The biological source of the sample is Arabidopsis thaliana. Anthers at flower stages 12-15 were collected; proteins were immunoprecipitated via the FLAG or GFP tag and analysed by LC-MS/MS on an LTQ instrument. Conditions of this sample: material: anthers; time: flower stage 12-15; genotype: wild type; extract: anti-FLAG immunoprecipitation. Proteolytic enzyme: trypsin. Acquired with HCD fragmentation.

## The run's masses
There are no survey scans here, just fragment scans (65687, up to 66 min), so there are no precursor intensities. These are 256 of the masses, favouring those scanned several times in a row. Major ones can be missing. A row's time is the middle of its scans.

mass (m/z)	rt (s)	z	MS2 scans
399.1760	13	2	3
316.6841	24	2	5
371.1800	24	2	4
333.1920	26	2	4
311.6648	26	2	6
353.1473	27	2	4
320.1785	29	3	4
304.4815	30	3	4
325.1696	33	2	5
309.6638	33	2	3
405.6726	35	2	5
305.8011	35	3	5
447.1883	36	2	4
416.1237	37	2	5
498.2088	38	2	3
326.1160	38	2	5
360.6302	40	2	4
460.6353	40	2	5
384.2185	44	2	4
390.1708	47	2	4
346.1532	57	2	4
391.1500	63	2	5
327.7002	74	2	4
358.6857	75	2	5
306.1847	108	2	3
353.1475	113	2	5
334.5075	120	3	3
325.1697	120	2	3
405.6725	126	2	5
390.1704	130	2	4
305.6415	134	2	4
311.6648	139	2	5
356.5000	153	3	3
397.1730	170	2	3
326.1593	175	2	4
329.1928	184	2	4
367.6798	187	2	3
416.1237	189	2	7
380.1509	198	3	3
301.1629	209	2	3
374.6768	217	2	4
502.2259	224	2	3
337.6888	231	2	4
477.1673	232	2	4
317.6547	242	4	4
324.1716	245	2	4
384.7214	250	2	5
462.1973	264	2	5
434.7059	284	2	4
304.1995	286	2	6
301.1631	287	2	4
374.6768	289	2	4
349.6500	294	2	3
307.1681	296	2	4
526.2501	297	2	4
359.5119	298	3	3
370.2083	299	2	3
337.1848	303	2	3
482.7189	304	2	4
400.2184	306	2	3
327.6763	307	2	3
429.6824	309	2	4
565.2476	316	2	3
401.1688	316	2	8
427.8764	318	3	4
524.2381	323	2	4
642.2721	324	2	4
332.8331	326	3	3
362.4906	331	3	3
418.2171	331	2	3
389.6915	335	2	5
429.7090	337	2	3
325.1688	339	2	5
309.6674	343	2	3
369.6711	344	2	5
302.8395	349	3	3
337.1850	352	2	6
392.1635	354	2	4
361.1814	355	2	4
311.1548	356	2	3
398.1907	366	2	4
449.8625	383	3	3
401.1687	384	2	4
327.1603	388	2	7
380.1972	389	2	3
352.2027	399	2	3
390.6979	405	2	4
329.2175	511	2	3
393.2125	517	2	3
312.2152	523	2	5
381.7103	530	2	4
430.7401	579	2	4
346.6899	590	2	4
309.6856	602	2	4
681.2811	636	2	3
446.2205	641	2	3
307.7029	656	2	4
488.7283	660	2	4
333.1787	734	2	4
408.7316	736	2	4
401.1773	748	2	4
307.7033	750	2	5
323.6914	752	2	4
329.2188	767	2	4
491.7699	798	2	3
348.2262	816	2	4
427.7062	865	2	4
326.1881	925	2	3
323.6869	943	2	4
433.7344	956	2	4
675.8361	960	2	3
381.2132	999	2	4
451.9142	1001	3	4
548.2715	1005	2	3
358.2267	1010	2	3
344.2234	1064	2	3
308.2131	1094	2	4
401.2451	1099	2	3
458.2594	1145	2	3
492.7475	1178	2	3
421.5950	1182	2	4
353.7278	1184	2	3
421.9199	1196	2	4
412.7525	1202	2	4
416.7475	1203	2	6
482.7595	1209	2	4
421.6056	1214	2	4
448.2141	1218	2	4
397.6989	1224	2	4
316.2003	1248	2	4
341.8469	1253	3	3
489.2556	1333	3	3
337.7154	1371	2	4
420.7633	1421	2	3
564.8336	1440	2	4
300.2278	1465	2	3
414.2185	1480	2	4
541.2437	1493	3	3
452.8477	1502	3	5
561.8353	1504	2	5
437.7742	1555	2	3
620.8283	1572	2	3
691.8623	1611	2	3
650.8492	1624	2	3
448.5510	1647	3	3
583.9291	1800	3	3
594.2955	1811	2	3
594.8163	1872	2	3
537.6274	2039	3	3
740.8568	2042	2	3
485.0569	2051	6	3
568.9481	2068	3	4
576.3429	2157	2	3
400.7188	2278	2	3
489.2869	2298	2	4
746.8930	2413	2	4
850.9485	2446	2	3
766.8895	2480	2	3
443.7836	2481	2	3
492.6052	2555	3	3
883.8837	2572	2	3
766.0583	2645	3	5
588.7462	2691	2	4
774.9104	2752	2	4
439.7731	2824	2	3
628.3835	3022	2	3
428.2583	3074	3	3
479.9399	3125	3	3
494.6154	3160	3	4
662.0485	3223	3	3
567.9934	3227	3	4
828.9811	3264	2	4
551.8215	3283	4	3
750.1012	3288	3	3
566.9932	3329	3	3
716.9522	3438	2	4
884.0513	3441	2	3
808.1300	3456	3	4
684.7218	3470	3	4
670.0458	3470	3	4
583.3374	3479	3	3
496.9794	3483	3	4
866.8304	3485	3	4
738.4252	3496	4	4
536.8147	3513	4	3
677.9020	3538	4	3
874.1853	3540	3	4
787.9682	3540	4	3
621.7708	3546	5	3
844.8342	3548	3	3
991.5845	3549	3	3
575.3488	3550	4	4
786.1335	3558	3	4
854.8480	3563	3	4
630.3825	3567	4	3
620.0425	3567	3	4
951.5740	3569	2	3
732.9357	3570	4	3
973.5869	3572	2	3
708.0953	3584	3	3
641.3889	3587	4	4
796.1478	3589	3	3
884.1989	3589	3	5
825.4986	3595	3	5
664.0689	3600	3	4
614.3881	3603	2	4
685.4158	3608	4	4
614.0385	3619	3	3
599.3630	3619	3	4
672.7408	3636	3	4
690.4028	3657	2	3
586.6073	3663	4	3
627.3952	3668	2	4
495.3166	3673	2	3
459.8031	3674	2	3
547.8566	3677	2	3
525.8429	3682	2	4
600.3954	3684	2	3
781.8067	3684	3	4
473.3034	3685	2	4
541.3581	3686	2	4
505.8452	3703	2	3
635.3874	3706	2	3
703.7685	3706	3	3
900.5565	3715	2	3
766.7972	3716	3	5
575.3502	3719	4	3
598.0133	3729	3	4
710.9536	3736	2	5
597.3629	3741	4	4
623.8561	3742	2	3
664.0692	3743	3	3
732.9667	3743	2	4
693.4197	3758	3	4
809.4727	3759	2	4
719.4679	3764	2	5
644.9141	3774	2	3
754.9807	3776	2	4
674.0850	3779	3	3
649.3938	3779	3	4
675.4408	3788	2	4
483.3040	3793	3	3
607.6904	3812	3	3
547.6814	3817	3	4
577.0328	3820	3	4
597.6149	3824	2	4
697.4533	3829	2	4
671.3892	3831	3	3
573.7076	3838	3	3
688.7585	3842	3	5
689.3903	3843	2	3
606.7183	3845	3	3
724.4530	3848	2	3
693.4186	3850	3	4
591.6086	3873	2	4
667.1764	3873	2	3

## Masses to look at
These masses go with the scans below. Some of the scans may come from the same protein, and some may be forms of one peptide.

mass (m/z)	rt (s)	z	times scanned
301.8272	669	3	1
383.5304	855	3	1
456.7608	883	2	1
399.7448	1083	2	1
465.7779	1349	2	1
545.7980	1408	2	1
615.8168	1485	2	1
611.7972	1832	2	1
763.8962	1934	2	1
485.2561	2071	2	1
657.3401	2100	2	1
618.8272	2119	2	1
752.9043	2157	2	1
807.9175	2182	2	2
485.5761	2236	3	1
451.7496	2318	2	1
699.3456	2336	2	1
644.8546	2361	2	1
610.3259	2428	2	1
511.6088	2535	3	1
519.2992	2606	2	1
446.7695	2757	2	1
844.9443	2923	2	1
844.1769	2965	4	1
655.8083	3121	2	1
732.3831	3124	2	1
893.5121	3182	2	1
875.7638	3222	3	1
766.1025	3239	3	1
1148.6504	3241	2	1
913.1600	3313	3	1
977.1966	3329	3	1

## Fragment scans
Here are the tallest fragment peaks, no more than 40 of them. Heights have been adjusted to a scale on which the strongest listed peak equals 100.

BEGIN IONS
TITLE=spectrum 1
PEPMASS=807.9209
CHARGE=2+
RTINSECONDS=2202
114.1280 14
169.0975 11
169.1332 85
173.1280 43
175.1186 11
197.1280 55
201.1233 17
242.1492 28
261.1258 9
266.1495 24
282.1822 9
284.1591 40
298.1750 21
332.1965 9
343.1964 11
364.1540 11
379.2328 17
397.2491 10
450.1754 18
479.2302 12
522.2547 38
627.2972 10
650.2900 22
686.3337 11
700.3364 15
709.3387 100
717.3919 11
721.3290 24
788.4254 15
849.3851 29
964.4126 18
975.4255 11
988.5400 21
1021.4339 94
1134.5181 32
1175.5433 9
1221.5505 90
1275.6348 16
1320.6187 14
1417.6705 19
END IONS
Proposed sequence: TEDPALSIAGAVQSQK (60%) or anything else (40%)
Source protein: Phytochrome B (PHYB, P14713) (or a close relative), if the peptide is right
Assigned peaks:
m/z 627.2972: b6
m/z 717.3919: y7
m/z 788.4254: y8
m/z 988.5400: y10

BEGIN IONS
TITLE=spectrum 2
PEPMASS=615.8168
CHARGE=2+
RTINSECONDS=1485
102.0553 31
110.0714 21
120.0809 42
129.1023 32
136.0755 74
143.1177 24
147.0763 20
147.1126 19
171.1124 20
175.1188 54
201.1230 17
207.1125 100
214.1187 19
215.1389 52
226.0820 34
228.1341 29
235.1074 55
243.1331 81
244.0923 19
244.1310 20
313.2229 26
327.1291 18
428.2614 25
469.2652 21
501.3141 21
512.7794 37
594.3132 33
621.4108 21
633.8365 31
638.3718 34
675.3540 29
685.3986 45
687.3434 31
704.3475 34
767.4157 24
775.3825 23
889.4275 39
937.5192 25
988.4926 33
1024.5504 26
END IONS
Proposed sequence: IEVNASGWQAR (90%)
Source protein: Peptide deformylase 1A, chloroplastic/mitochondrial (PDF1A, Q9FV53)
Assigned peaks:
m/z 102.0553: Imm-E
m/z 175.1188: y1
m/z 215.1389: a2
m/z 243.1331: b2
m/z 704.3475: y6
m/z 775.3825: y7
m/z 889.4275: y8
m/z 988.4926: y9
Looks chimeric with: ENTEGEYSGLEHQVVR/3 at m/z 616.29, with b2 244.0923, y4 501.3141, y5 638.3718, y6 767.4157, y8 937.5192, y9 1024.5504

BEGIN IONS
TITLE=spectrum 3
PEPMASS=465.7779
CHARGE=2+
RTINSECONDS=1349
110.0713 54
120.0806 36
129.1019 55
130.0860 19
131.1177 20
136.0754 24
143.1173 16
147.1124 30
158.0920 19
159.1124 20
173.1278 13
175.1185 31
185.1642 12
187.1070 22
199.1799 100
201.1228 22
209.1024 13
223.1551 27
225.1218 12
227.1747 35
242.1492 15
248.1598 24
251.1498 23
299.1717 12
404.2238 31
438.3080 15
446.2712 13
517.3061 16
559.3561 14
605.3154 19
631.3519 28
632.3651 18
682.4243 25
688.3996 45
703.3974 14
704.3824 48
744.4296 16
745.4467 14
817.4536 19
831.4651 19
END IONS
Proposed sequence: IIVLEDTK (50%) or IIVITEDK (50%)
The evidence is split between these peptides.
Source protein: Peptide deformylase 1A, chloroplastic/mitochondrial (PDF1A, Q9FV53), if the peptide is right
Assigned peaks (top candidate):
m/z 129.1019: y1-18
m/z 130.0860: y1-17
m/z 147.1124: y1
m/z 199.1799: a2
m/z 227.1747: b2
m/z 248.1598: y2
m/z 605.3154: y5
m/z 704.3824: y6

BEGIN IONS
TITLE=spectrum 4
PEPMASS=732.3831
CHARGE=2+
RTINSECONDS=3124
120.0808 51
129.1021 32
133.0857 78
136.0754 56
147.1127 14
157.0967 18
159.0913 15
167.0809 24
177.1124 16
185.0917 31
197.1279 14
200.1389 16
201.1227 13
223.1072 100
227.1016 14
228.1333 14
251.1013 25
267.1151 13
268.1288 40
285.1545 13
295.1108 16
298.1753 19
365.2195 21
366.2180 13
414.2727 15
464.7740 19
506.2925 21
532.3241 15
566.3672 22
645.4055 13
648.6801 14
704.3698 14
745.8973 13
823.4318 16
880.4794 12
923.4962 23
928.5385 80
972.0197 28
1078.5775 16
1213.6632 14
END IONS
Proposed sequence: YSPSTPWIIRPF (40%) or anything else (60%)
Source protein: Uncharacterized methyltransferase At2g41040, chloroplastic (At2g41040, Q0WPT7), if the peptide is right
Assigned peaks:
m/z 120.0808: Imm-F
m/z 136.0754: Imm-Y
m/z 157.0967: SP-28 internal
m/z 159.0913: Imm-W
m/z 167.0809: SP-18 internal
m/z 185.0917: SP internal
m/z 223.1072: a2
m/z 251.1013: b2
m/z 464.7740: y7(2+)
m/z 506.2925: y8-18(2+)
m/z 532.3241: y4
m/z 645.4055: y5
m/z 928.5385: y7
m/z 1213.6632: y10

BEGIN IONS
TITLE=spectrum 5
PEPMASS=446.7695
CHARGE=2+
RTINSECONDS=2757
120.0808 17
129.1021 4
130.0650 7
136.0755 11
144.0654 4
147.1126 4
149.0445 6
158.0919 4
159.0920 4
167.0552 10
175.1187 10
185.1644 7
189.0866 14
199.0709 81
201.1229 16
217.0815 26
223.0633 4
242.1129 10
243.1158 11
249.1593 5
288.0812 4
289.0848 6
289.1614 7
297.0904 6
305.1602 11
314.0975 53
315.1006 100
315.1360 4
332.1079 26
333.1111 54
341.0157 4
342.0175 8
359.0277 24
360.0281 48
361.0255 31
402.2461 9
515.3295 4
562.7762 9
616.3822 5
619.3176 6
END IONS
Proposed sequence: IYWLGLK (90%)
Source protein: Hyperosmolality-gated Ca2+ permeable channel 1.1 (OSCA1, Q9XEA1) (or a close relative)
Assigned peaks:
m/z 129.1021: y1-18
m/z 136.0755: Imm-Y
m/z 147.1126: y1
m/z 159.0920: Imm-W
m/z 249.1593: a2
m/z 616.3822: y5

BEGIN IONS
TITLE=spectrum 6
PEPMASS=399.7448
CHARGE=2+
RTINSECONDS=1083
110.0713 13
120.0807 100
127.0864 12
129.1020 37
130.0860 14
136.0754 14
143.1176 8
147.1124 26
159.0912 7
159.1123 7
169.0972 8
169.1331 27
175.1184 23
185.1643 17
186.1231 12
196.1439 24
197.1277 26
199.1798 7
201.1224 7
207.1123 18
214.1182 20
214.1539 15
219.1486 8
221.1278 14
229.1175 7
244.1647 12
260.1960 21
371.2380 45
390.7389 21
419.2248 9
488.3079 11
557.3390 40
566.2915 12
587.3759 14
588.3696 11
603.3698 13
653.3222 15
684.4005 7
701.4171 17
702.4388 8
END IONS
Proposed sequence: QISVPVR (90%)
Source protein: UVB-resistance protein-like (Q8LEY9)
Assigned peaks:
m/z 175.1184: y1
m/z 214.1539: a2
m/z 371.2380: y3
m/z 390.7389: prec-18(2+)
m/z 557.3390: y5

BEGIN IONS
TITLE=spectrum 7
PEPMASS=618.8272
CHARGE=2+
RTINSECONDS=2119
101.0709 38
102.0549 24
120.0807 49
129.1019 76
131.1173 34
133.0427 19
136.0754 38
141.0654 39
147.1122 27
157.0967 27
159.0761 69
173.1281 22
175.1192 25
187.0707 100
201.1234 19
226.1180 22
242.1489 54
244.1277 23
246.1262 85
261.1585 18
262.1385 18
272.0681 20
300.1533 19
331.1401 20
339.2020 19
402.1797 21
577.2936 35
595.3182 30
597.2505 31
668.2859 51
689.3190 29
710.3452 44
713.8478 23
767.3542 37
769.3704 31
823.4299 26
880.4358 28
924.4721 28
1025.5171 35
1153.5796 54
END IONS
Proposed sequence: GVSLLVAGYDDK (99%)
Source protein: Proteasome subunit alpha type-2-A (PAB1, O23708) (or a close relative)
Assigned peaks:
m/z 129.1019: a2
m/z 136.0754: Imm-Y
m/z 147.1122: y1
m/z 157.0967: b2
m/z 226.1180: b3-18
m/z 244.1277: b3
m/z 262.1385: y2
m/z 339.2020: b4-18
m/z 597.2505: y5
m/z 668.2859: y6
m/z 767.3542: y7
m/z 880.4358: y8

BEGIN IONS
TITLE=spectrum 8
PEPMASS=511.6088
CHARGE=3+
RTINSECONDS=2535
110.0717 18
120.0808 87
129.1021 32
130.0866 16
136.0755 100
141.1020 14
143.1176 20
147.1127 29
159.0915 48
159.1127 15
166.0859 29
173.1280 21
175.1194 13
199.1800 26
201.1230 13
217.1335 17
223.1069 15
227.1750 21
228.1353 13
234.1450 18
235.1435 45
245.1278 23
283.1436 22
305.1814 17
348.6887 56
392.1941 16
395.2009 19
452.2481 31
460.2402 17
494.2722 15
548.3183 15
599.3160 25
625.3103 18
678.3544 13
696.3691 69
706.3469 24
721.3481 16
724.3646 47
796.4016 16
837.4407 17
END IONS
Proposed sequence: VASHVTELPFFASK (99%)
Source protein: Malate dehydrogenase 1, peroxisomal (PMDH1, O82399)
Assigned peaks:
m/z 110.0717: Imm-H
m/z 120.0808: Imm-F
m/z 129.1021: y1-18
m/z 130.0866: y1-17
m/z 143.1176: a2
m/z 147.1127: y1
m/z 173.1280: VT-28 internal
m/z 201.1230: VT internal
m/z 217.1335: PF-28 internal
m/z 234.1450: y2
m/z 245.1278: PF internal
m/z 305.1814: y3
m/z 348.6887: y6(2+)
m/z 392.1941: PFF internal
m/z 395.2009: b4
m/z 452.2481: y4
m/z 494.2722: b5
m/z 599.3160: y5
m/z 678.3544: y6-18
m/z 696.3691: y6
m/z 706.3469: b7-18
m/z 724.3646: b7
m/z 837.4407: b8

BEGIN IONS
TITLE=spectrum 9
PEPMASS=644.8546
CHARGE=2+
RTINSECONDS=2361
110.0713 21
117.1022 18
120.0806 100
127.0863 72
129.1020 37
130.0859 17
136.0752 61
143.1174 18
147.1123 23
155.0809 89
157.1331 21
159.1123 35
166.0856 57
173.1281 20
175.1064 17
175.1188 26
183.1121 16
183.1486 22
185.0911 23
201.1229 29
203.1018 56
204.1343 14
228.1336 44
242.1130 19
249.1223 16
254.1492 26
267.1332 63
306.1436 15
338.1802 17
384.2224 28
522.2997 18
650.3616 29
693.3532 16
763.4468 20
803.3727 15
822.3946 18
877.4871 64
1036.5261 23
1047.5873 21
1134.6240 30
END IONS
Proposed sequence: GPSGINLQAIYR (99%)
Source protein: Uncharacterized methyltransferase At2g41040, chloroplastic (At2g41040, Q0WPT7)
Assigned peaks:
m/z 127.0863: a2
m/z 136.0752: Imm-Y
m/z 155.0809: b2
m/z 175.1188: y1
m/z 242.1130: b3
m/z 338.1802: y2
m/z 522.2997: y4
m/z 650.3616: y5
m/z 763.4468: y6
m/z 877.4871: y7
m/z 1047.5873: y9
m/z 1134.6240: y10

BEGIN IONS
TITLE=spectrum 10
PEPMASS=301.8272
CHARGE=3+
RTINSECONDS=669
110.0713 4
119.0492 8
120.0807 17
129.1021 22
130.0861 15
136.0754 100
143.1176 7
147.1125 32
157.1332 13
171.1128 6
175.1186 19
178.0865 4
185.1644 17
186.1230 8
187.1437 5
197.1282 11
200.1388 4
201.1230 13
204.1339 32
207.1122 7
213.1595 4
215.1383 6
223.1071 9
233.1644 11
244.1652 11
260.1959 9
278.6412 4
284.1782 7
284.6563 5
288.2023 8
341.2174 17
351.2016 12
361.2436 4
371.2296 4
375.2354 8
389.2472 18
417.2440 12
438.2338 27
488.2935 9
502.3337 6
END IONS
Proposed sequence: no confident match

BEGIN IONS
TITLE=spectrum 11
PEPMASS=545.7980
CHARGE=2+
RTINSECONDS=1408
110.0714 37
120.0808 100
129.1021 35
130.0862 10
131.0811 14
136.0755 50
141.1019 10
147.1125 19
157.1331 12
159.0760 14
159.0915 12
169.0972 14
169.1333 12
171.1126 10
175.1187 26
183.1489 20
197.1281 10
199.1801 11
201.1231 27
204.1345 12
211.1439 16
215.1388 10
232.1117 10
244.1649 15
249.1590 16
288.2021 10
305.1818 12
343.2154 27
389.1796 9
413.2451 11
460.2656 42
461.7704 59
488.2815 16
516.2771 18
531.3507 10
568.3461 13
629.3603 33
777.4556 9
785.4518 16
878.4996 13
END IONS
Proposed sequence: SAFGVIASNPK (99%)
Source protein: Splicing factor 3B subunit 4 (AT9943_LOCUS7050, A0A7G2E980)
Assigned peaks:
m/z 120.0808: Imm-F
m/z 129.1021: y1-18
m/z 130.0862: y1-17
m/z 131.0811: a2
m/z 147.1125: y1
m/z 159.0760: b2
m/z 244.1649: y2
m/z 516.2771: y5
m/z 629.3603: y6
m/z 785.4518: y8

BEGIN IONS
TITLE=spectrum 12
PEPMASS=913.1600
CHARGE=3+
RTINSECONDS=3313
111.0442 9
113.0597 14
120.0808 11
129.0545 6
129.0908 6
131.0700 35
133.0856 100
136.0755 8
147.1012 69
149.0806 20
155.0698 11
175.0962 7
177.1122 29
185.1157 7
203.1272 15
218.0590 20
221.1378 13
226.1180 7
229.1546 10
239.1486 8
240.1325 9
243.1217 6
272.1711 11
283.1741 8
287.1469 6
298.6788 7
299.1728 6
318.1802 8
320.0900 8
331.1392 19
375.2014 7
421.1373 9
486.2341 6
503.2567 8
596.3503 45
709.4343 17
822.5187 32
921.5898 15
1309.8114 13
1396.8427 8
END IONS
Proposed sequence: GFLGQPQLEEALTGM[+15.9949]DLVIIPAGVPR (90%)
Source protein: Malate dehydrogenase 1, peroxisomal (PMDH1, O82399)
Assigned peaks:
m/z 120.0808: Imm-F
m/z 226.1180: PAG internal
m/z 272.1711: y2
m/z 298.6788: y6(2+)
m/z 299.1728: LGQ internal
m/z 318.1802: b3
m/z 320.0900: GM[+15.9949]D internal
m/z 375.2014: b4
m/z 421.1373: TGM[+15.9949]D internal
m/z 486.2341: b5-17
m/z 503.2567: b5
m/z 596.3503: y6
m/z 709.4343: y7
m/z 822.5187: y8
m/z 921.5898: y9

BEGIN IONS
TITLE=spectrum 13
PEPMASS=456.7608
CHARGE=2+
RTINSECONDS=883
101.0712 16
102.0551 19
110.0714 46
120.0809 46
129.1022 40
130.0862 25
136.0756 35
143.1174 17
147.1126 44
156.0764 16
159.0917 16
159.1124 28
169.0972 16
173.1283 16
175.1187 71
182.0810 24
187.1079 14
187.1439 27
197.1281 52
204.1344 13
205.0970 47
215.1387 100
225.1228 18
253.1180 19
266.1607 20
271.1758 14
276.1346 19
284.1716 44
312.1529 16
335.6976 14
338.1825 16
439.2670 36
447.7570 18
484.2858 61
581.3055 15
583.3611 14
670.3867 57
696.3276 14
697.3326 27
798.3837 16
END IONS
Proposed sequence: ELSVSIHK (99%)
Source protein: Malate dehydrogenase 1, peroxisomal (PMDH1, O82399)
Assigned peaks:
m/z 102.0551: a1
m/z 110.0714: Imm-H
m/z 129.1022: y1-18
m/z 130.0862: y1-17
m/z 147.1126: y1
m/z 159.1124: SV-28 internal
m/z 169.0972: SV-18 internal
m/z 187.1079: SV internal
m/z 215.1387: a2
m/z 225.1228: b2-18
m/z 266.1607: y2-18
m/z 284.1716: y2
m/z 312.1529: b3-18
m/z 335.6976: y6(2+)
m/z 338.1825: SIH internal
m/z 447.7570: prec-18(2+)
m/z 484.2858: y4
m/z 583.3611: y5
m/z 670.3867: y6

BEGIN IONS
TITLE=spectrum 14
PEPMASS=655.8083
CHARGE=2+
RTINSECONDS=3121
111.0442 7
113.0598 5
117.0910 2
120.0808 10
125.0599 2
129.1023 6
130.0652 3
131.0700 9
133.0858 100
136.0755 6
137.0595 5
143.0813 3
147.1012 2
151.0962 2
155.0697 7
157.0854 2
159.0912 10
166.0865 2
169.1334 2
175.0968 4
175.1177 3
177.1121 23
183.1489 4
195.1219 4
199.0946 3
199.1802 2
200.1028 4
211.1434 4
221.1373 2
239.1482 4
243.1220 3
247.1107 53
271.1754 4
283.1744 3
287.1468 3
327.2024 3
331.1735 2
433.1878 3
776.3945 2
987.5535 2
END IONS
Proposed sequence: AAGVSIESYWPM (35%) or anything else (65%)
Source protein: Pyruvate dehydrogenase E1 component subunit alpha (AT9943_LOCUS7, A0A7G2DRX4), if the peptide is right
Assigned peaks:
m/z 136.0755: Imm-Y
m/z 143.0813: b2
m/z 159.0912: Imm-W
m/z 200.1028: b3
m/z 247.1107: y2
m/z 433.1878: y3

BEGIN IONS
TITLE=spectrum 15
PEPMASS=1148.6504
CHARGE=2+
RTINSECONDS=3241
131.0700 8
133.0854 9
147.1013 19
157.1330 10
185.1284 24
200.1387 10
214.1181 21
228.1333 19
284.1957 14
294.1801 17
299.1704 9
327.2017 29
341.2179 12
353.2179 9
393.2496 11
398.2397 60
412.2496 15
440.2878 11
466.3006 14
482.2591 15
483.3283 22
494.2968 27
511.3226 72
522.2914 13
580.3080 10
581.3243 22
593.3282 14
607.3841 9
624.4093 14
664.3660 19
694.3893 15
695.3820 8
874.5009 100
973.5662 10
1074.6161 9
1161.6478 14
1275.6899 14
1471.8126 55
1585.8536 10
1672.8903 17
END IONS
Proposed sequence: AIVNIISNPVNSTVPIAAEVFK (65%) or AIVNLISNPVNSTVPIAAEVFK (35%)
I/L variants: identical fragment masses.
Source protein: Malate dehydrogenase 1, peroxisomal (PMDH1, O82399) (or a close relative)
Assigned peaks (top candidate):
m/z 157.1330: a2
m/z 185.1284: b2
m/z 200.1387: NI-28 internal
m/z 214.1181: VN internal
m/z 228.1333: NI internal
m/z 284.1957: b3
m/z 294.1801: y2
m/z 327.2017: IVN internal
m/z 341.2179: NII internal
m/z 353.2179: PIAA internal
m/z 393.2496: y3
m/z 398.2397: b4
m/z 440.2878: IVNI internal
m/z 482.2591: PIAAE internal
m/z 483.3283: a5
m/z 494.2968: b5-17
m/z 511.3226: b5
m/z 522.2914: y4
m/z 581.3243: y11(2+)
m/z 593.3282: y5
m/z 607.3841: b6-17
m/z 624.4093: b6
m/z 664.3660: y6
m/z 874.5009: y8
m/z 973.5662: y9
m/z 1074.6161: y10
m/z 1161.6478: y11
m/z 1275.6899: y12
m/z 1471.8126: y14
m/z 1585.8536: y15
m/z 1672.8903: y16

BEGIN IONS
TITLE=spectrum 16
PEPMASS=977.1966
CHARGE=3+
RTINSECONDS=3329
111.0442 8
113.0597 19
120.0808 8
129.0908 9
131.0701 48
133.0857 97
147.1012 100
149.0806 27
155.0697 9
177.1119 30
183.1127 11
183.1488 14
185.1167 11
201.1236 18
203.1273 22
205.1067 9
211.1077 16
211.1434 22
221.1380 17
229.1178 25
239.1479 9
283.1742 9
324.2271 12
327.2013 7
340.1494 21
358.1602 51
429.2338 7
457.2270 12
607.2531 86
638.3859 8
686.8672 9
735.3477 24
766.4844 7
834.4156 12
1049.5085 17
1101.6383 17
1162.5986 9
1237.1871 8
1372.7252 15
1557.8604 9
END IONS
Proposed sequence: EVEVPVVGGHAGVTILPLLSQVKPPC[+57.0215]SF (90%)
Source protein: Malate dehydrogenase 1, peroxisomal (PMDH1, O82399)
Assigned peaks:
m/z 120.0808: Imm-F
m/z 201.1236: a2
m/z 211.1077: b2-18
m/z 229.1178: b2
m/z 324.2271: ILP internal
m/z 340.1494: b3-18
m/z 358.1602: b3
m/z 429.2338: a4
m/z 457.2270: b4
m/z 607.2531: y5
m/z 638.3859: PLLSQV internal
m/z 686.8672: y12(2+)
m/z 735.3477: y6
m/z 834.4156: y7
m/z 1049.5085: y9
m/z 1162.5986: y10
m/z 1237.1871: y24(2+)
m/z 1372.7252: y12
m/z 1557.8604: b16

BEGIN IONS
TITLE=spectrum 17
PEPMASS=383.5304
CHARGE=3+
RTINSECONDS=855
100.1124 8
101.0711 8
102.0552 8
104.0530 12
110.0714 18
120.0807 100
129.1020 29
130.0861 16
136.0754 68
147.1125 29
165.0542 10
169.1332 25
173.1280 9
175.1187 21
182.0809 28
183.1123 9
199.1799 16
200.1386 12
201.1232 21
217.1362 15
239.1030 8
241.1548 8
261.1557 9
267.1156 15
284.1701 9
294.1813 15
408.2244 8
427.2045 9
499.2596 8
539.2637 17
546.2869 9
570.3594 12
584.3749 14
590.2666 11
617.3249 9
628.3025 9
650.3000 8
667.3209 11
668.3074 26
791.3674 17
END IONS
Proposed sequence: ILMYESQHK (99%)
Source protein: Pyruvate dehydrogenase E1 component subunit alpha (AT9943_LOCUS7, A0A7G2DRX4)
Assigned peaks:
m/z 101.0711: Imm-Q
m/z 102.0552: Imm-E
m/z 104.0530: Imm-M
m/z 110.0714: Imm-H
m/z 129.1020: y1-18
m/z 130.0861: y1-17
m/z 136.0754: Imm-Y
m/z 147.1125: y1
m/z 199.1799: a2
m/z 284.1701: y2
m/z 499.2596: y4
m/z 628.3025: y5
m/z 791.3674: y6

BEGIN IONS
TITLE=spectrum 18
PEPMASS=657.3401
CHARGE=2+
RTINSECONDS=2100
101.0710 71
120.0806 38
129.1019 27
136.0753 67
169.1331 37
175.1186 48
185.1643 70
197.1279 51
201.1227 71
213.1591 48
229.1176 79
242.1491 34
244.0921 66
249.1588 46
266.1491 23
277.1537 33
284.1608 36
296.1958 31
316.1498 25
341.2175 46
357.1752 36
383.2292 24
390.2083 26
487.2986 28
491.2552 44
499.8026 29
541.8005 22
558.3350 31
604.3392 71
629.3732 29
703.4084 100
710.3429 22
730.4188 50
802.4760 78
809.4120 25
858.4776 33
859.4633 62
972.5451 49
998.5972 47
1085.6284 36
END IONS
Proposed sequence: YLEVVVTGYDR (99%)
Source protein: Peptide deformylase 1A, chloroplastic/mitochondrial (PDF1A, Q9FV53)
Assigned peaks:
m/z 136.0753: Imm-Y
m/z 175.1186: y1
m/z 249.1588: a2
m/z 277.1537: b2
m/z 604.3392: b5
m/z 703.4084: b6
m/z 710.3429: y6
m/z 809.4120: y7
Looks chimeric with: VLQLETAAGAAIR/2 at m/z 656.88, with b2 213.1591, b3 341.2175, y5 487.2986, y6 558.3350, y7 629.3732, y8 730.4188, y9 859.4633, y10 972.5451

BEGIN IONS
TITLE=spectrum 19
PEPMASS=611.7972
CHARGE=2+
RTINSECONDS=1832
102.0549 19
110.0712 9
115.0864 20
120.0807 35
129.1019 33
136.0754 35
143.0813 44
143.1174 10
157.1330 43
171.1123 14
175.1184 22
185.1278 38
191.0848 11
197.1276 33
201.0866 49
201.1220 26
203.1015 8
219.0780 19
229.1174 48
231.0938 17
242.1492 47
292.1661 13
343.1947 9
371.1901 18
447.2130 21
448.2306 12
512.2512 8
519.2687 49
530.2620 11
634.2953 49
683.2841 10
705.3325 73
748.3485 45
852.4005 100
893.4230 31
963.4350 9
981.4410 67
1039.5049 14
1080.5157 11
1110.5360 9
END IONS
Proposed sequence: AAVEFADAC[+57.0215]LR (99%)
Source protein: Malate dehydrogenase 1, peroxisomal (PMDH1, O82399)
Assigned peaks:
m/z 102.0549: Imm-E
m/z 115.0864: a2
m/z 120.0807: Imm-F
m/z 143.0813: b2
m/z 143.1174: AV-28 internal
m/z 171.1123: AV internal
m/z 175.1184: y1
m/z 201.1220: VE-28 internal
m/z 229.1174: VE internal
m/z 242.1492: b3
m/z 343.1947: a4
m/z 371.1901: b4
m/z 448.2306: y3
m/z 519.2687: y4
m/z 634.2953: y5
m/z 705.3325: y6
m/z 852.4005: y7
m/z 963.4350: y8-18
m/z 981.4410: y8
m/z 1080.5157: y9

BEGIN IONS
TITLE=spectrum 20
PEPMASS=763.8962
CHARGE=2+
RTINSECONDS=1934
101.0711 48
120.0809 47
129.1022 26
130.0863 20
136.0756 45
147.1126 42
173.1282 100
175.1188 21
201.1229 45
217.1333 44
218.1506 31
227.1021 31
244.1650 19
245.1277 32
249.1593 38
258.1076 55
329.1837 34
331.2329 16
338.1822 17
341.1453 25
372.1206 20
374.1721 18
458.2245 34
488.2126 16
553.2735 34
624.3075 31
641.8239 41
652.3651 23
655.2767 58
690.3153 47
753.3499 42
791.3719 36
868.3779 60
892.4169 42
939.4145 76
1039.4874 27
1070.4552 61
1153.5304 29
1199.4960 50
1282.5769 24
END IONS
Proposed sequence: LYNGQEAVSTGFIK (60%) or anything else (40%)
Source protein: Pyruvate dehydrogenase E1 component subunit alpha (AT9943_LOCUS7, A0A7G2DRX4), if the peptide is right
Assigned peaks:
m/z 101.0711: Imm-Q
m/z 120.0809: Imm-F
m/z 129.1022: y1-18
m/z 130.0863: y1-17
m/z 136.0756: Imm-Y
m/z 147.1126: y1
m/z 249.1593: a2
m/z 374.1721: b3-17
m/z 652.3651: y6

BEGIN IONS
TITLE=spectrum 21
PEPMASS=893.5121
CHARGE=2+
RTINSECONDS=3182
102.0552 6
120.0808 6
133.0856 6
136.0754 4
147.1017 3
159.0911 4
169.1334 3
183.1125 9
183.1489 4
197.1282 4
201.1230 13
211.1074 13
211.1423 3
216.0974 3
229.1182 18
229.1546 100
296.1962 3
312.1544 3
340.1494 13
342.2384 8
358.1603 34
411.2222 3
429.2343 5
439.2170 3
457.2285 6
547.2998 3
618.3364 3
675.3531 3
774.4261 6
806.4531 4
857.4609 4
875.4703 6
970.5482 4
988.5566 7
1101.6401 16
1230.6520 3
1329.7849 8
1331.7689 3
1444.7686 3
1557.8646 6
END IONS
Against scan 16, this peptide measures about 1143.56 Da lighter. The peaks in common include scan 16's b2, b3, b4 and b16.
Proposed sequence: EVEVPVVGGHAGVTILPL (90%)
Source protein: Malate dehydrogenase 1, peroxisomal (PMDH1, O82399)
Assigned peaks:
m/z 102.0552: a1
m/z 169.1334: VP-28 internal
m/z 197.1282: VP internal
m/z 201.1230: a2
m/z 211.1074: b2-18
m/z 211.1423: y2-18
m/z 229.1182: b2
m/z 229.1546: y2
m/z 296.1962: VPV internal
m/z 340.1494: b3-18
m/z 342.2384: y3
m/z 358.1603: b3
m/z 429.2343: a4
m/z 439.2170: b4-18
m/z 457.2285: b4
m/z 547.2998: PVVGGH internal
m/z 1230.6520: b13
m/z 1329.7849: y14
m/z 1444.7686: b15
m/z 1557.8646: b16

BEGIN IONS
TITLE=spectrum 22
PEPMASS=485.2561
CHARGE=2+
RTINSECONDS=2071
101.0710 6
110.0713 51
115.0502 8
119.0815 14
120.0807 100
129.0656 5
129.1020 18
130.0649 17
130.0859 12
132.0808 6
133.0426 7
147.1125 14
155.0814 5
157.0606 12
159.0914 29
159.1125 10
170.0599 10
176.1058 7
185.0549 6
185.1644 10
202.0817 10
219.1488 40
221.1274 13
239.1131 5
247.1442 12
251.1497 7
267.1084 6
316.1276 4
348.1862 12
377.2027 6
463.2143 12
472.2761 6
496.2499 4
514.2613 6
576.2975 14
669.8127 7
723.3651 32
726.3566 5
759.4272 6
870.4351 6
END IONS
Proposed sequence: VFFLDGSGK (99%)
Source protein: Soluble inorganic pyrophosphatase 6, chloroplastic (PPA6, Q9LXC9)
Assigned peaks:
m/z 120.0807: Imm-F
m/z 129.1020: y1-18
m/z 130.0859: y1-17
m/z 147.1125: y1
m/z 202.0817: GSG internal
m/z 219.1488: a2
m/z 247.1442: b2
m/z 348.1862: y4
m/z 463.2143: y5
m/z 576.2975: y6
m/z 723.3651: y7
m/z 870.4351: y8

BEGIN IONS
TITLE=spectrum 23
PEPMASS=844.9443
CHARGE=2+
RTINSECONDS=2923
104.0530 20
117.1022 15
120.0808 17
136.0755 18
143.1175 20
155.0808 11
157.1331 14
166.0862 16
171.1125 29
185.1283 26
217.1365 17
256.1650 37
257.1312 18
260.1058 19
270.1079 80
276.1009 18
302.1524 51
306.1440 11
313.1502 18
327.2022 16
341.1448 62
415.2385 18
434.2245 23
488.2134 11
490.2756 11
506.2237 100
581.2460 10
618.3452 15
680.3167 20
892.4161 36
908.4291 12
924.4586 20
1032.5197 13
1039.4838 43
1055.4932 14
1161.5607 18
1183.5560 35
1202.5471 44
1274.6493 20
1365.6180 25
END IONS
Proposed sequence: AVMILEDEGIAITADK (90%)
Source protein: Pyruvate dehydrogenase E1 component subunit alpha (AT9943_LOCUS7, A0A7G2DRX4) (or a close relative)
Assigned peaks:
m/z 104.0530: Imm-M
m/z 143.1175: a2
m/z 171.1125: b2
m/z 302.1524: b3
m/z 415.2385: b4
m/z 434.2245: y4
m/z 618.3452: y6
m/z 1032.5197: y10
m/z 1161.5607: y11
m/z 1274.6493: y12

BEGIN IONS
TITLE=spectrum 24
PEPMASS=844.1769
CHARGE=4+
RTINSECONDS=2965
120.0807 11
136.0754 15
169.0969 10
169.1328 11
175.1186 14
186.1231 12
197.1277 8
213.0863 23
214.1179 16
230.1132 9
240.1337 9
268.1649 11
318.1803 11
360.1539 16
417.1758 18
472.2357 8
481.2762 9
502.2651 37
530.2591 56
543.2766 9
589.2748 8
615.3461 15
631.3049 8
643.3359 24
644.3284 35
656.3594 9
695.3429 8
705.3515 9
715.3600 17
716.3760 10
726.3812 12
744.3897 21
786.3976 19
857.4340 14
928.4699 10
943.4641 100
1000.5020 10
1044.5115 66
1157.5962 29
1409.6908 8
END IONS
Proposed sequence: NVTDLIMNVGAGGGGGAPVAAAAPAAGGGAAAAAPAAEEK (90%)
Source protein: Pyruvate dehydrogenase E1 component subunit alpha (AT9943_LOCUS7, A0A7G2DRX4)
Assigned peaks:
m/z 186.1231: a2
m/z 214.1179: b2
m/z 240.1337: AAP internal
m/z 268.1649: APV internal
m/z 481.2762: PVAAAA internal
m/z 543.2766: b5
m/z 644.3284: y6
m/z 656.3594: b6
m/z 705.3515: y17(2+)
m/z 715.3600: y7
m/z 786.3976: y8
m/z 857.4340: y9
m/z 928.4699: y10
m/z 1000.5020: b9
m/z 1409.6908: y17

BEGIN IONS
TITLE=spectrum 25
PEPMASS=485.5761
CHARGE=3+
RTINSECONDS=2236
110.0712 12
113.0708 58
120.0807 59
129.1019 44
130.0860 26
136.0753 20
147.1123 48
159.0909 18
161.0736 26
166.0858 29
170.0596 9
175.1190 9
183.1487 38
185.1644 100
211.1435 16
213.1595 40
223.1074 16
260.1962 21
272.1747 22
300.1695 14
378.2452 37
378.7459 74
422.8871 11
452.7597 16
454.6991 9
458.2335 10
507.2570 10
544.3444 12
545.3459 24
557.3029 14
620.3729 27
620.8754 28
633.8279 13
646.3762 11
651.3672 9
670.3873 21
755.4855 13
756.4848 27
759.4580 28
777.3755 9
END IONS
Proposed sequence: GMPGVHVDGMDVLK (90%)
Source protein: Pyruvate dehydrogenase E1 component subunit alpha (AT9943_LOCUS7, A0A7G2DRX4)
Assigned peaks:
m/z 110.0712: Imm-H
m/z 129.1019: y1-18
m/z 130.0860: y1-17
m/z 147.1123: y1
m/z 161.0736: a2
m/z 260.1962: y2
m/z 422.8871: y12(3+)
m/z 507.2570: y9(2+)
m/z 633.8279: y12(2+)
m/z 777.3755: y7

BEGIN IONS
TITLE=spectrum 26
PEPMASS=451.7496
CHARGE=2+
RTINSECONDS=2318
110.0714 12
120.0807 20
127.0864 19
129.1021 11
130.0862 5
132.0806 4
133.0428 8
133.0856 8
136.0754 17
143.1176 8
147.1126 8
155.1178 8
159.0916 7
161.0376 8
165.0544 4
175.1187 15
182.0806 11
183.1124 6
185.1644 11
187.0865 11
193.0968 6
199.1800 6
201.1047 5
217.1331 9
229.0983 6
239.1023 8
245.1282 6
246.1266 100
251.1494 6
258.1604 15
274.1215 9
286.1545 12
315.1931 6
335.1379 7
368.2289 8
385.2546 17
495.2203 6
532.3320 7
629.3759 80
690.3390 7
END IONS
Proposed sequence: C[+57.0215]IPFPLR (85%) or anything else (15%)
Source protein: Phytochrome B (PHYB, P14713) (or a close relative)
Assigned peaks:
m/z 120.0807: Imm-F
m/z 133.0428: a1
m/z 175.1187: y1
m/z 217.1331: PF-28 internal
m/z 245.1282: PF internal
m/z 246.1266: a2
m/z 274.1215: b2
m/z 315.1931: y5(2+)
m/z 368.2289: y3-17
m/z 385.2546: y3
m/z 629.3759: y5

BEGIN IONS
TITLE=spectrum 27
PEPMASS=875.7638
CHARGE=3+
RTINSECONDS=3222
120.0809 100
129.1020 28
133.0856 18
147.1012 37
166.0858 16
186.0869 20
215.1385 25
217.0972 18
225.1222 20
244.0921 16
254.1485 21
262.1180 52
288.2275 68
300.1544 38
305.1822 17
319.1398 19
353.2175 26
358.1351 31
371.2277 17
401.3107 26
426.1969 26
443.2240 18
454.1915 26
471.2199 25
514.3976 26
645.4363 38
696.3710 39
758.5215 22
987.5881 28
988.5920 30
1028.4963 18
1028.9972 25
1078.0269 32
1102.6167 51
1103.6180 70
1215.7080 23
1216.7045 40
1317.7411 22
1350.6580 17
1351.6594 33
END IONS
Proposed sequence: GDANIVEC[+57.0215]AYVASHVTELPFFASK (90%)
Source protein: Malate dehydrogenase 1, peroxisomal (PMDH1, O82399)
Assigned peaks:
m/z 120.0809: Imm-F
m/z 129.1020: y1-18
m/z 244.0921: b3
m/z 305.1822: y3
m/z 358.1351: b4
m/z 443.2240: a5
m/z 454.1915: b5-17
m/z 471.2199: b5
m/z 696.3710: y6
m/z 1028.4963: y18(2+)
m/z 1028.9972: y18(2+) 13C
m/z 1078.0269: y19(2+)

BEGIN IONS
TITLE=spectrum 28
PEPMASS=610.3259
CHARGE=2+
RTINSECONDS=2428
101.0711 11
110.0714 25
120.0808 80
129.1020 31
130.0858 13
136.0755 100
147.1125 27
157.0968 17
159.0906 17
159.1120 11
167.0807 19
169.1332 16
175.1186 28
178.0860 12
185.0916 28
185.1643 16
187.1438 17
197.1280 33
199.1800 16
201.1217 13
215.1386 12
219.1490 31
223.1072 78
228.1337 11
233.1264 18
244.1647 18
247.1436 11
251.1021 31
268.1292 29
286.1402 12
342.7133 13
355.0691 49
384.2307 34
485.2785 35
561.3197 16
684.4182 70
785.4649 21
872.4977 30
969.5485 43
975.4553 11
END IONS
Proposed sequence: YSPSTPWIIR (99%)
Source protein: Uncharacterized methyltransferase At2g41040, chloroplastic (At2g41040, Q0WPT7)
Assigned peaks:
m/z 136.0755: Imm-Y
m/z 157.0968: SP-28 internal
m/z 159.0906: Imm-W
m/z 167.0807: SP-18 internal
m/z 175.1186: y1
m/z 185.0916: SP internal
m/z 223.1072: a2
m/z 251.1021: b2
m/z 268.1292: PST-18 internal
m/z 286.1402: PST internal
m/z 342.7133: y5(2+)
m/z 384.2307: y6-18(2+)
m/z 485.2785: y8(2+)
m/z 684.4182: y5
m/z 785.4649: y6
m/z 872.4977: y7
m/z 969.5485: y8

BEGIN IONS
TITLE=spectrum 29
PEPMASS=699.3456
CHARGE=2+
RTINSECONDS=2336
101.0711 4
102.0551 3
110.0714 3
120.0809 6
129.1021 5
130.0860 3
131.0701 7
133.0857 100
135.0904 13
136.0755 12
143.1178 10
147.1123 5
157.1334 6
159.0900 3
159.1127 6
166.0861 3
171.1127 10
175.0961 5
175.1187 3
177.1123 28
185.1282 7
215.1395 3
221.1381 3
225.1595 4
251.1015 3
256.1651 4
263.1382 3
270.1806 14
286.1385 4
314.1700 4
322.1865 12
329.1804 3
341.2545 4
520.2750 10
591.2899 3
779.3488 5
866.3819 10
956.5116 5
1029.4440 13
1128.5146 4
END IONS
Proposed sequence: IGVVYSGMGPDFR (99%)
Source protein: Proteasome subunit alpha type-2-A (PAB1, O23708)
Assigned peaks:
m/z 120.0809: Imm-F
m/z 136.0755: Imm-Y
m/z 143.1178: a2
m/z 171.1127: b2
m/z 175.1187: y1
m/z 256.1651: GVV internal
m/z 270.1806: b3
m/z 322.1865: y2
m/z 591.2899: y5
m/z 779.3488: y7
m/z 866.3819: y8
m/z 1029.4440: y9
m/z 1128.5146: y10

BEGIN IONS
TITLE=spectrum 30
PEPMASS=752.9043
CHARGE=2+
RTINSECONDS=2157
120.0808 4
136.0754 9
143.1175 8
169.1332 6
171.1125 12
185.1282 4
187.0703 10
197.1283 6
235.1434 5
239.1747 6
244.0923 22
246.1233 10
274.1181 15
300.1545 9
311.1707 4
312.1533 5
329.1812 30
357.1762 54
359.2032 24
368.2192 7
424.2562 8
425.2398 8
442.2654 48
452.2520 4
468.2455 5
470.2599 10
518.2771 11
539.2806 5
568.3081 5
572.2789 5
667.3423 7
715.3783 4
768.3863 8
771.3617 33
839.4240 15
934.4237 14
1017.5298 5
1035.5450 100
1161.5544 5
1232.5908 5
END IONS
Proposed sequence: IGEGIPVATGAAFSSK (99%)
Source protein: Pyruvate dehydrogenase E1 component subunit alpha (AT9943_LOCUS7, A0A7G2DRX4)
Assigned peaks:
m/z 120.0808: Imm-F
m/z 143.1175: a2
m/z 169.1332: PV-28 internal
m/z 171.1125: b2
m/z 187.0703: GE internal
m/z 197.1283: PV internal
m/z 244.0923: GEG internal
m/z 300.1545: b3
m/z 329.1812: a4
m/z 357.1762: b4
m/z 442.2654: a5
m/z 452.2520: b5-18
m/z 468.2455: y4
m/z 470.2599: b5
m/z 518.2771: y11(2+)
m/z 539.2806: y5
m/z 667.3423: y7
m/z 768.3863: y8
m/z 839.4240: y9
m/z 1017.5298: y11-18
m/z 1035.5450: y11

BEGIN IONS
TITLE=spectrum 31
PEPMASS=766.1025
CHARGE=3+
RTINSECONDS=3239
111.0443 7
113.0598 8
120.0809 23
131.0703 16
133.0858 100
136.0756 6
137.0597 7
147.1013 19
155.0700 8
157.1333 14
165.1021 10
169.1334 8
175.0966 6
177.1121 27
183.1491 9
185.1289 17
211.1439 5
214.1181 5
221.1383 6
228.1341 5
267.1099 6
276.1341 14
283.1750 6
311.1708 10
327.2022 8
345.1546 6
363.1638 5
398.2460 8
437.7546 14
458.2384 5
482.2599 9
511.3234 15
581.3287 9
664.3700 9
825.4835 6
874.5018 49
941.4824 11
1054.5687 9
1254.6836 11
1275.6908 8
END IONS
Proposed sequence: AIVNIISNPVNSTVPIAAEVFK (60%) or AIVNLISNPVNSTVPIAAEVFK (30%)
I/L variants: identical fragment masses.
Source protein: Malate dehydrogenase 1, peroxisomal (PMDH1, O82399) (or a close relative)
Assigned peaks (top candidate):
m/z 120.0809: Imm-F
m/z 157.1333: a2
m/z 185.1289: b2
m/z 311.1708: NPV internal
m/z 327.2022: IVN internal
m/z 437.7546: y8(2+)
m/z 482.2599: PIAAE internal
m/z 511.3234: b5
m/z 581.3287: y11(2+)
m/z 664.3700: y6
m/z 825.4835: b8
m/z 874.5018: y8
m/z 1275.6908: y12

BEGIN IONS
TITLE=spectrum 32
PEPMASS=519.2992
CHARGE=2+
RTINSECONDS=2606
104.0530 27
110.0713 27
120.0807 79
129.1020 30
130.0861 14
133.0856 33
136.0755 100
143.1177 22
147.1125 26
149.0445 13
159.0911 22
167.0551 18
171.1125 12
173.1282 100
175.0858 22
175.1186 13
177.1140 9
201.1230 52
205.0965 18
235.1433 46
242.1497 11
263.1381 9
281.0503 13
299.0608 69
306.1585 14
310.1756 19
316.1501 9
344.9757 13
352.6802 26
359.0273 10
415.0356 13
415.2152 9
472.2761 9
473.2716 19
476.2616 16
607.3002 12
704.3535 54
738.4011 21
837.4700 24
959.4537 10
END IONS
Proposed sequence: SLVSDLIYK (99%)
Source protein: Phytochrome B (PHYB, P14713)
Assigned peaks:
m/z 129.1020: y1-18
m/z 130.0861: y1-17
m/z 136.0755: Imm-Y
m/z 147.1125: y1
m/z 173.1282: a2
m/z 201.1230: b2
m/z 310.1756: y2
m/z 316.1501: SDL internal
m/z 415.2152: LVSD internal
m/z 738.4011: y6
m/z 837.4700: y7

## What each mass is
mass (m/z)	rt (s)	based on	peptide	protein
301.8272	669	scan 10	no label	-
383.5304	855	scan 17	ILMYESQHK	Pyruvate dehydrogenase E1 component subunit alpha (A0A7G2DRX4)
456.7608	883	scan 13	ELSVSIHK	PMDH1
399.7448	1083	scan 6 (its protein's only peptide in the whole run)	QISVPVR	UVB-resistance protein-like (Q8LEY9) (rests on one peptide)
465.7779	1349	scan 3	IIVLEDTK (only a guess)	PDF1A, if the peptide is right
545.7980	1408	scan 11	SAFGVIASNPK	Splicing factor 3B subunit 4 (A0A7G2E980)
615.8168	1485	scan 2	IEVNASGWQAR	PDF1A
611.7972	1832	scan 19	AAVEFADAC[+57.0215]LR	PMDH1
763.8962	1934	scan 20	LYNGQEAVSTGFIK (uncertain)	Pyruvate dehydrogenase E1 component subunit alpha (A0A7G2DRX4), if the peptide is right
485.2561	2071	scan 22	VFFLDGSGK	PPA6
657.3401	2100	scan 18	YLEVVVTGYDR	PDF1A
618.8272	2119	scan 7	GVSLLVAGYDDK	PAB1 (or a close relative)
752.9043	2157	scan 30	IGEGIPVATGAAFSSK	Pyruvate dehydrogenase E1 component subunit alpha (A0A7G2DRX4)
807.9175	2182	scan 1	TEDPALSIAGAVQSQK (uncertain)	PHYB (or a close relative), if the peptide is right
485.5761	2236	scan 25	GMPGVHVDGMDVLK	Pyruvate dehydrogenase E1 component subunit alpha (A0A7G2DRX4)
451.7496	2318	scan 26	C[+57.0215]IPFPLR	PHYB (or a close relative)
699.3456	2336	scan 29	IGVVYSGMGPDFR	PAB1
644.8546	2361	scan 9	GPSGINLQAIYR	At2g41040
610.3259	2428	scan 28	YSPSTPWIIR	At2g41040
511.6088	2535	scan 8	VASHVTELPFFASK	PMDH1
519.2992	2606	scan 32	SLVSDLIYK	PHYB
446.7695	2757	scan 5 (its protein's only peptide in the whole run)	IYWLGLK	OSCA1 (or a close relative) (rests on one peptide)
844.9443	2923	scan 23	AVMILEDEGIAITADK	Pyruvate dehydrogenase E1 component subunit alpha (A0A7G2DRX4) (or a close relative)
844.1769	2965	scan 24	NVTDLIMNVGAGGGGGAPVAAAAPAAGGGAAAAAPAAEEK	Pyruvate dehydrogenase E1 component subunit alpha (A0A7G2DRX4)
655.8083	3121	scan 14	AAGVSIESYWPM (only a guess)	Pyruvate dehydrogenase E1 component subunit alpha (A0A7G2DRX4), if the peptide is right
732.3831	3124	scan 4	YSPSTPWIIRPF (only a guess)	At2g41040, if the peptide is right
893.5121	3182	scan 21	EVEVPVVGGHAGVTILPL	PMDH1
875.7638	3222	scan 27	GDANIVEC[+57.0215]AYVASHVTELPFFASK	PMDH1
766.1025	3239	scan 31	AIVNIISNPVNSTVPIAAEVFK (I or L uncertain)	PMDH1 (or a close relative)
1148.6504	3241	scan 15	AIVNIISNPVNSTVPIAAEVFK (I or L uncertain)	PMDH1 (or a close relative)
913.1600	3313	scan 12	GFLGQPQLEEALTGM[+15.9949]DLVIIPAGVPR	PMDH1
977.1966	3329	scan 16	EVEVPVVGGHAGVTILPLLSQVKPPC[+57.0215]SF	PMDH1

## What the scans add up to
- Scans 2 and 18: 2 peptides of Peptide deformylase 1A, chloroplastic/mitochondrial (PDF1A, Q9FV53). These scans cover residues 201-211 and 216-226 of its 269 residues. Scan 3 may belong here too.
- Scans 7 and 29: 2 peptides of Proteasome subunit alpha type-2-A (PAB1, O23708). These scans cover residues 72-84 and 131-142 of its 235 residues. 1 of the peptides could also come from a close relative.
- Scans 8, 12, 13, 15, 16, 19, 21, 27 and 31: 8 peptides of Malate dehydrogenase 1, peroxisomal (PMDH1, O82399). These scans cover residues 97-122, 153-174, 209-236, 272-282, 286-309 and 340-347 of its 354 residues. 1 of the peptides could also come from a close relative.
- Scans 9 and 28: 2 peptides of Uncharacterized methyltransferase At2g41040, chloroplastic (At2g41040, Q0WPT7). These scans cover residues 92-103 and 297-306 of its 352 residues. Scan 4 may belong here too.
- Scans 17, 23, 24, 25 and 30: 5 peptides of Pyruvate dehydrogenase E1 component subunit alpha (AT9943_LOCUS7, A0A7G2DRX4). These scans cover residues 12-27, 55-94, 302-317, 391-404 and 747-755 of its 835 residues. 1 of the peptides could also come from a close relative. Scans 14 and 20 may belong here too.
- Scans 26 and 32: 2 peptides of Phytochrome B (PHYB, P14713). These scans cover residues 409-415 and 698-706 of its 1172 residues. 1 of the peptides could also come from a close relative. Scan 1 may belong here too.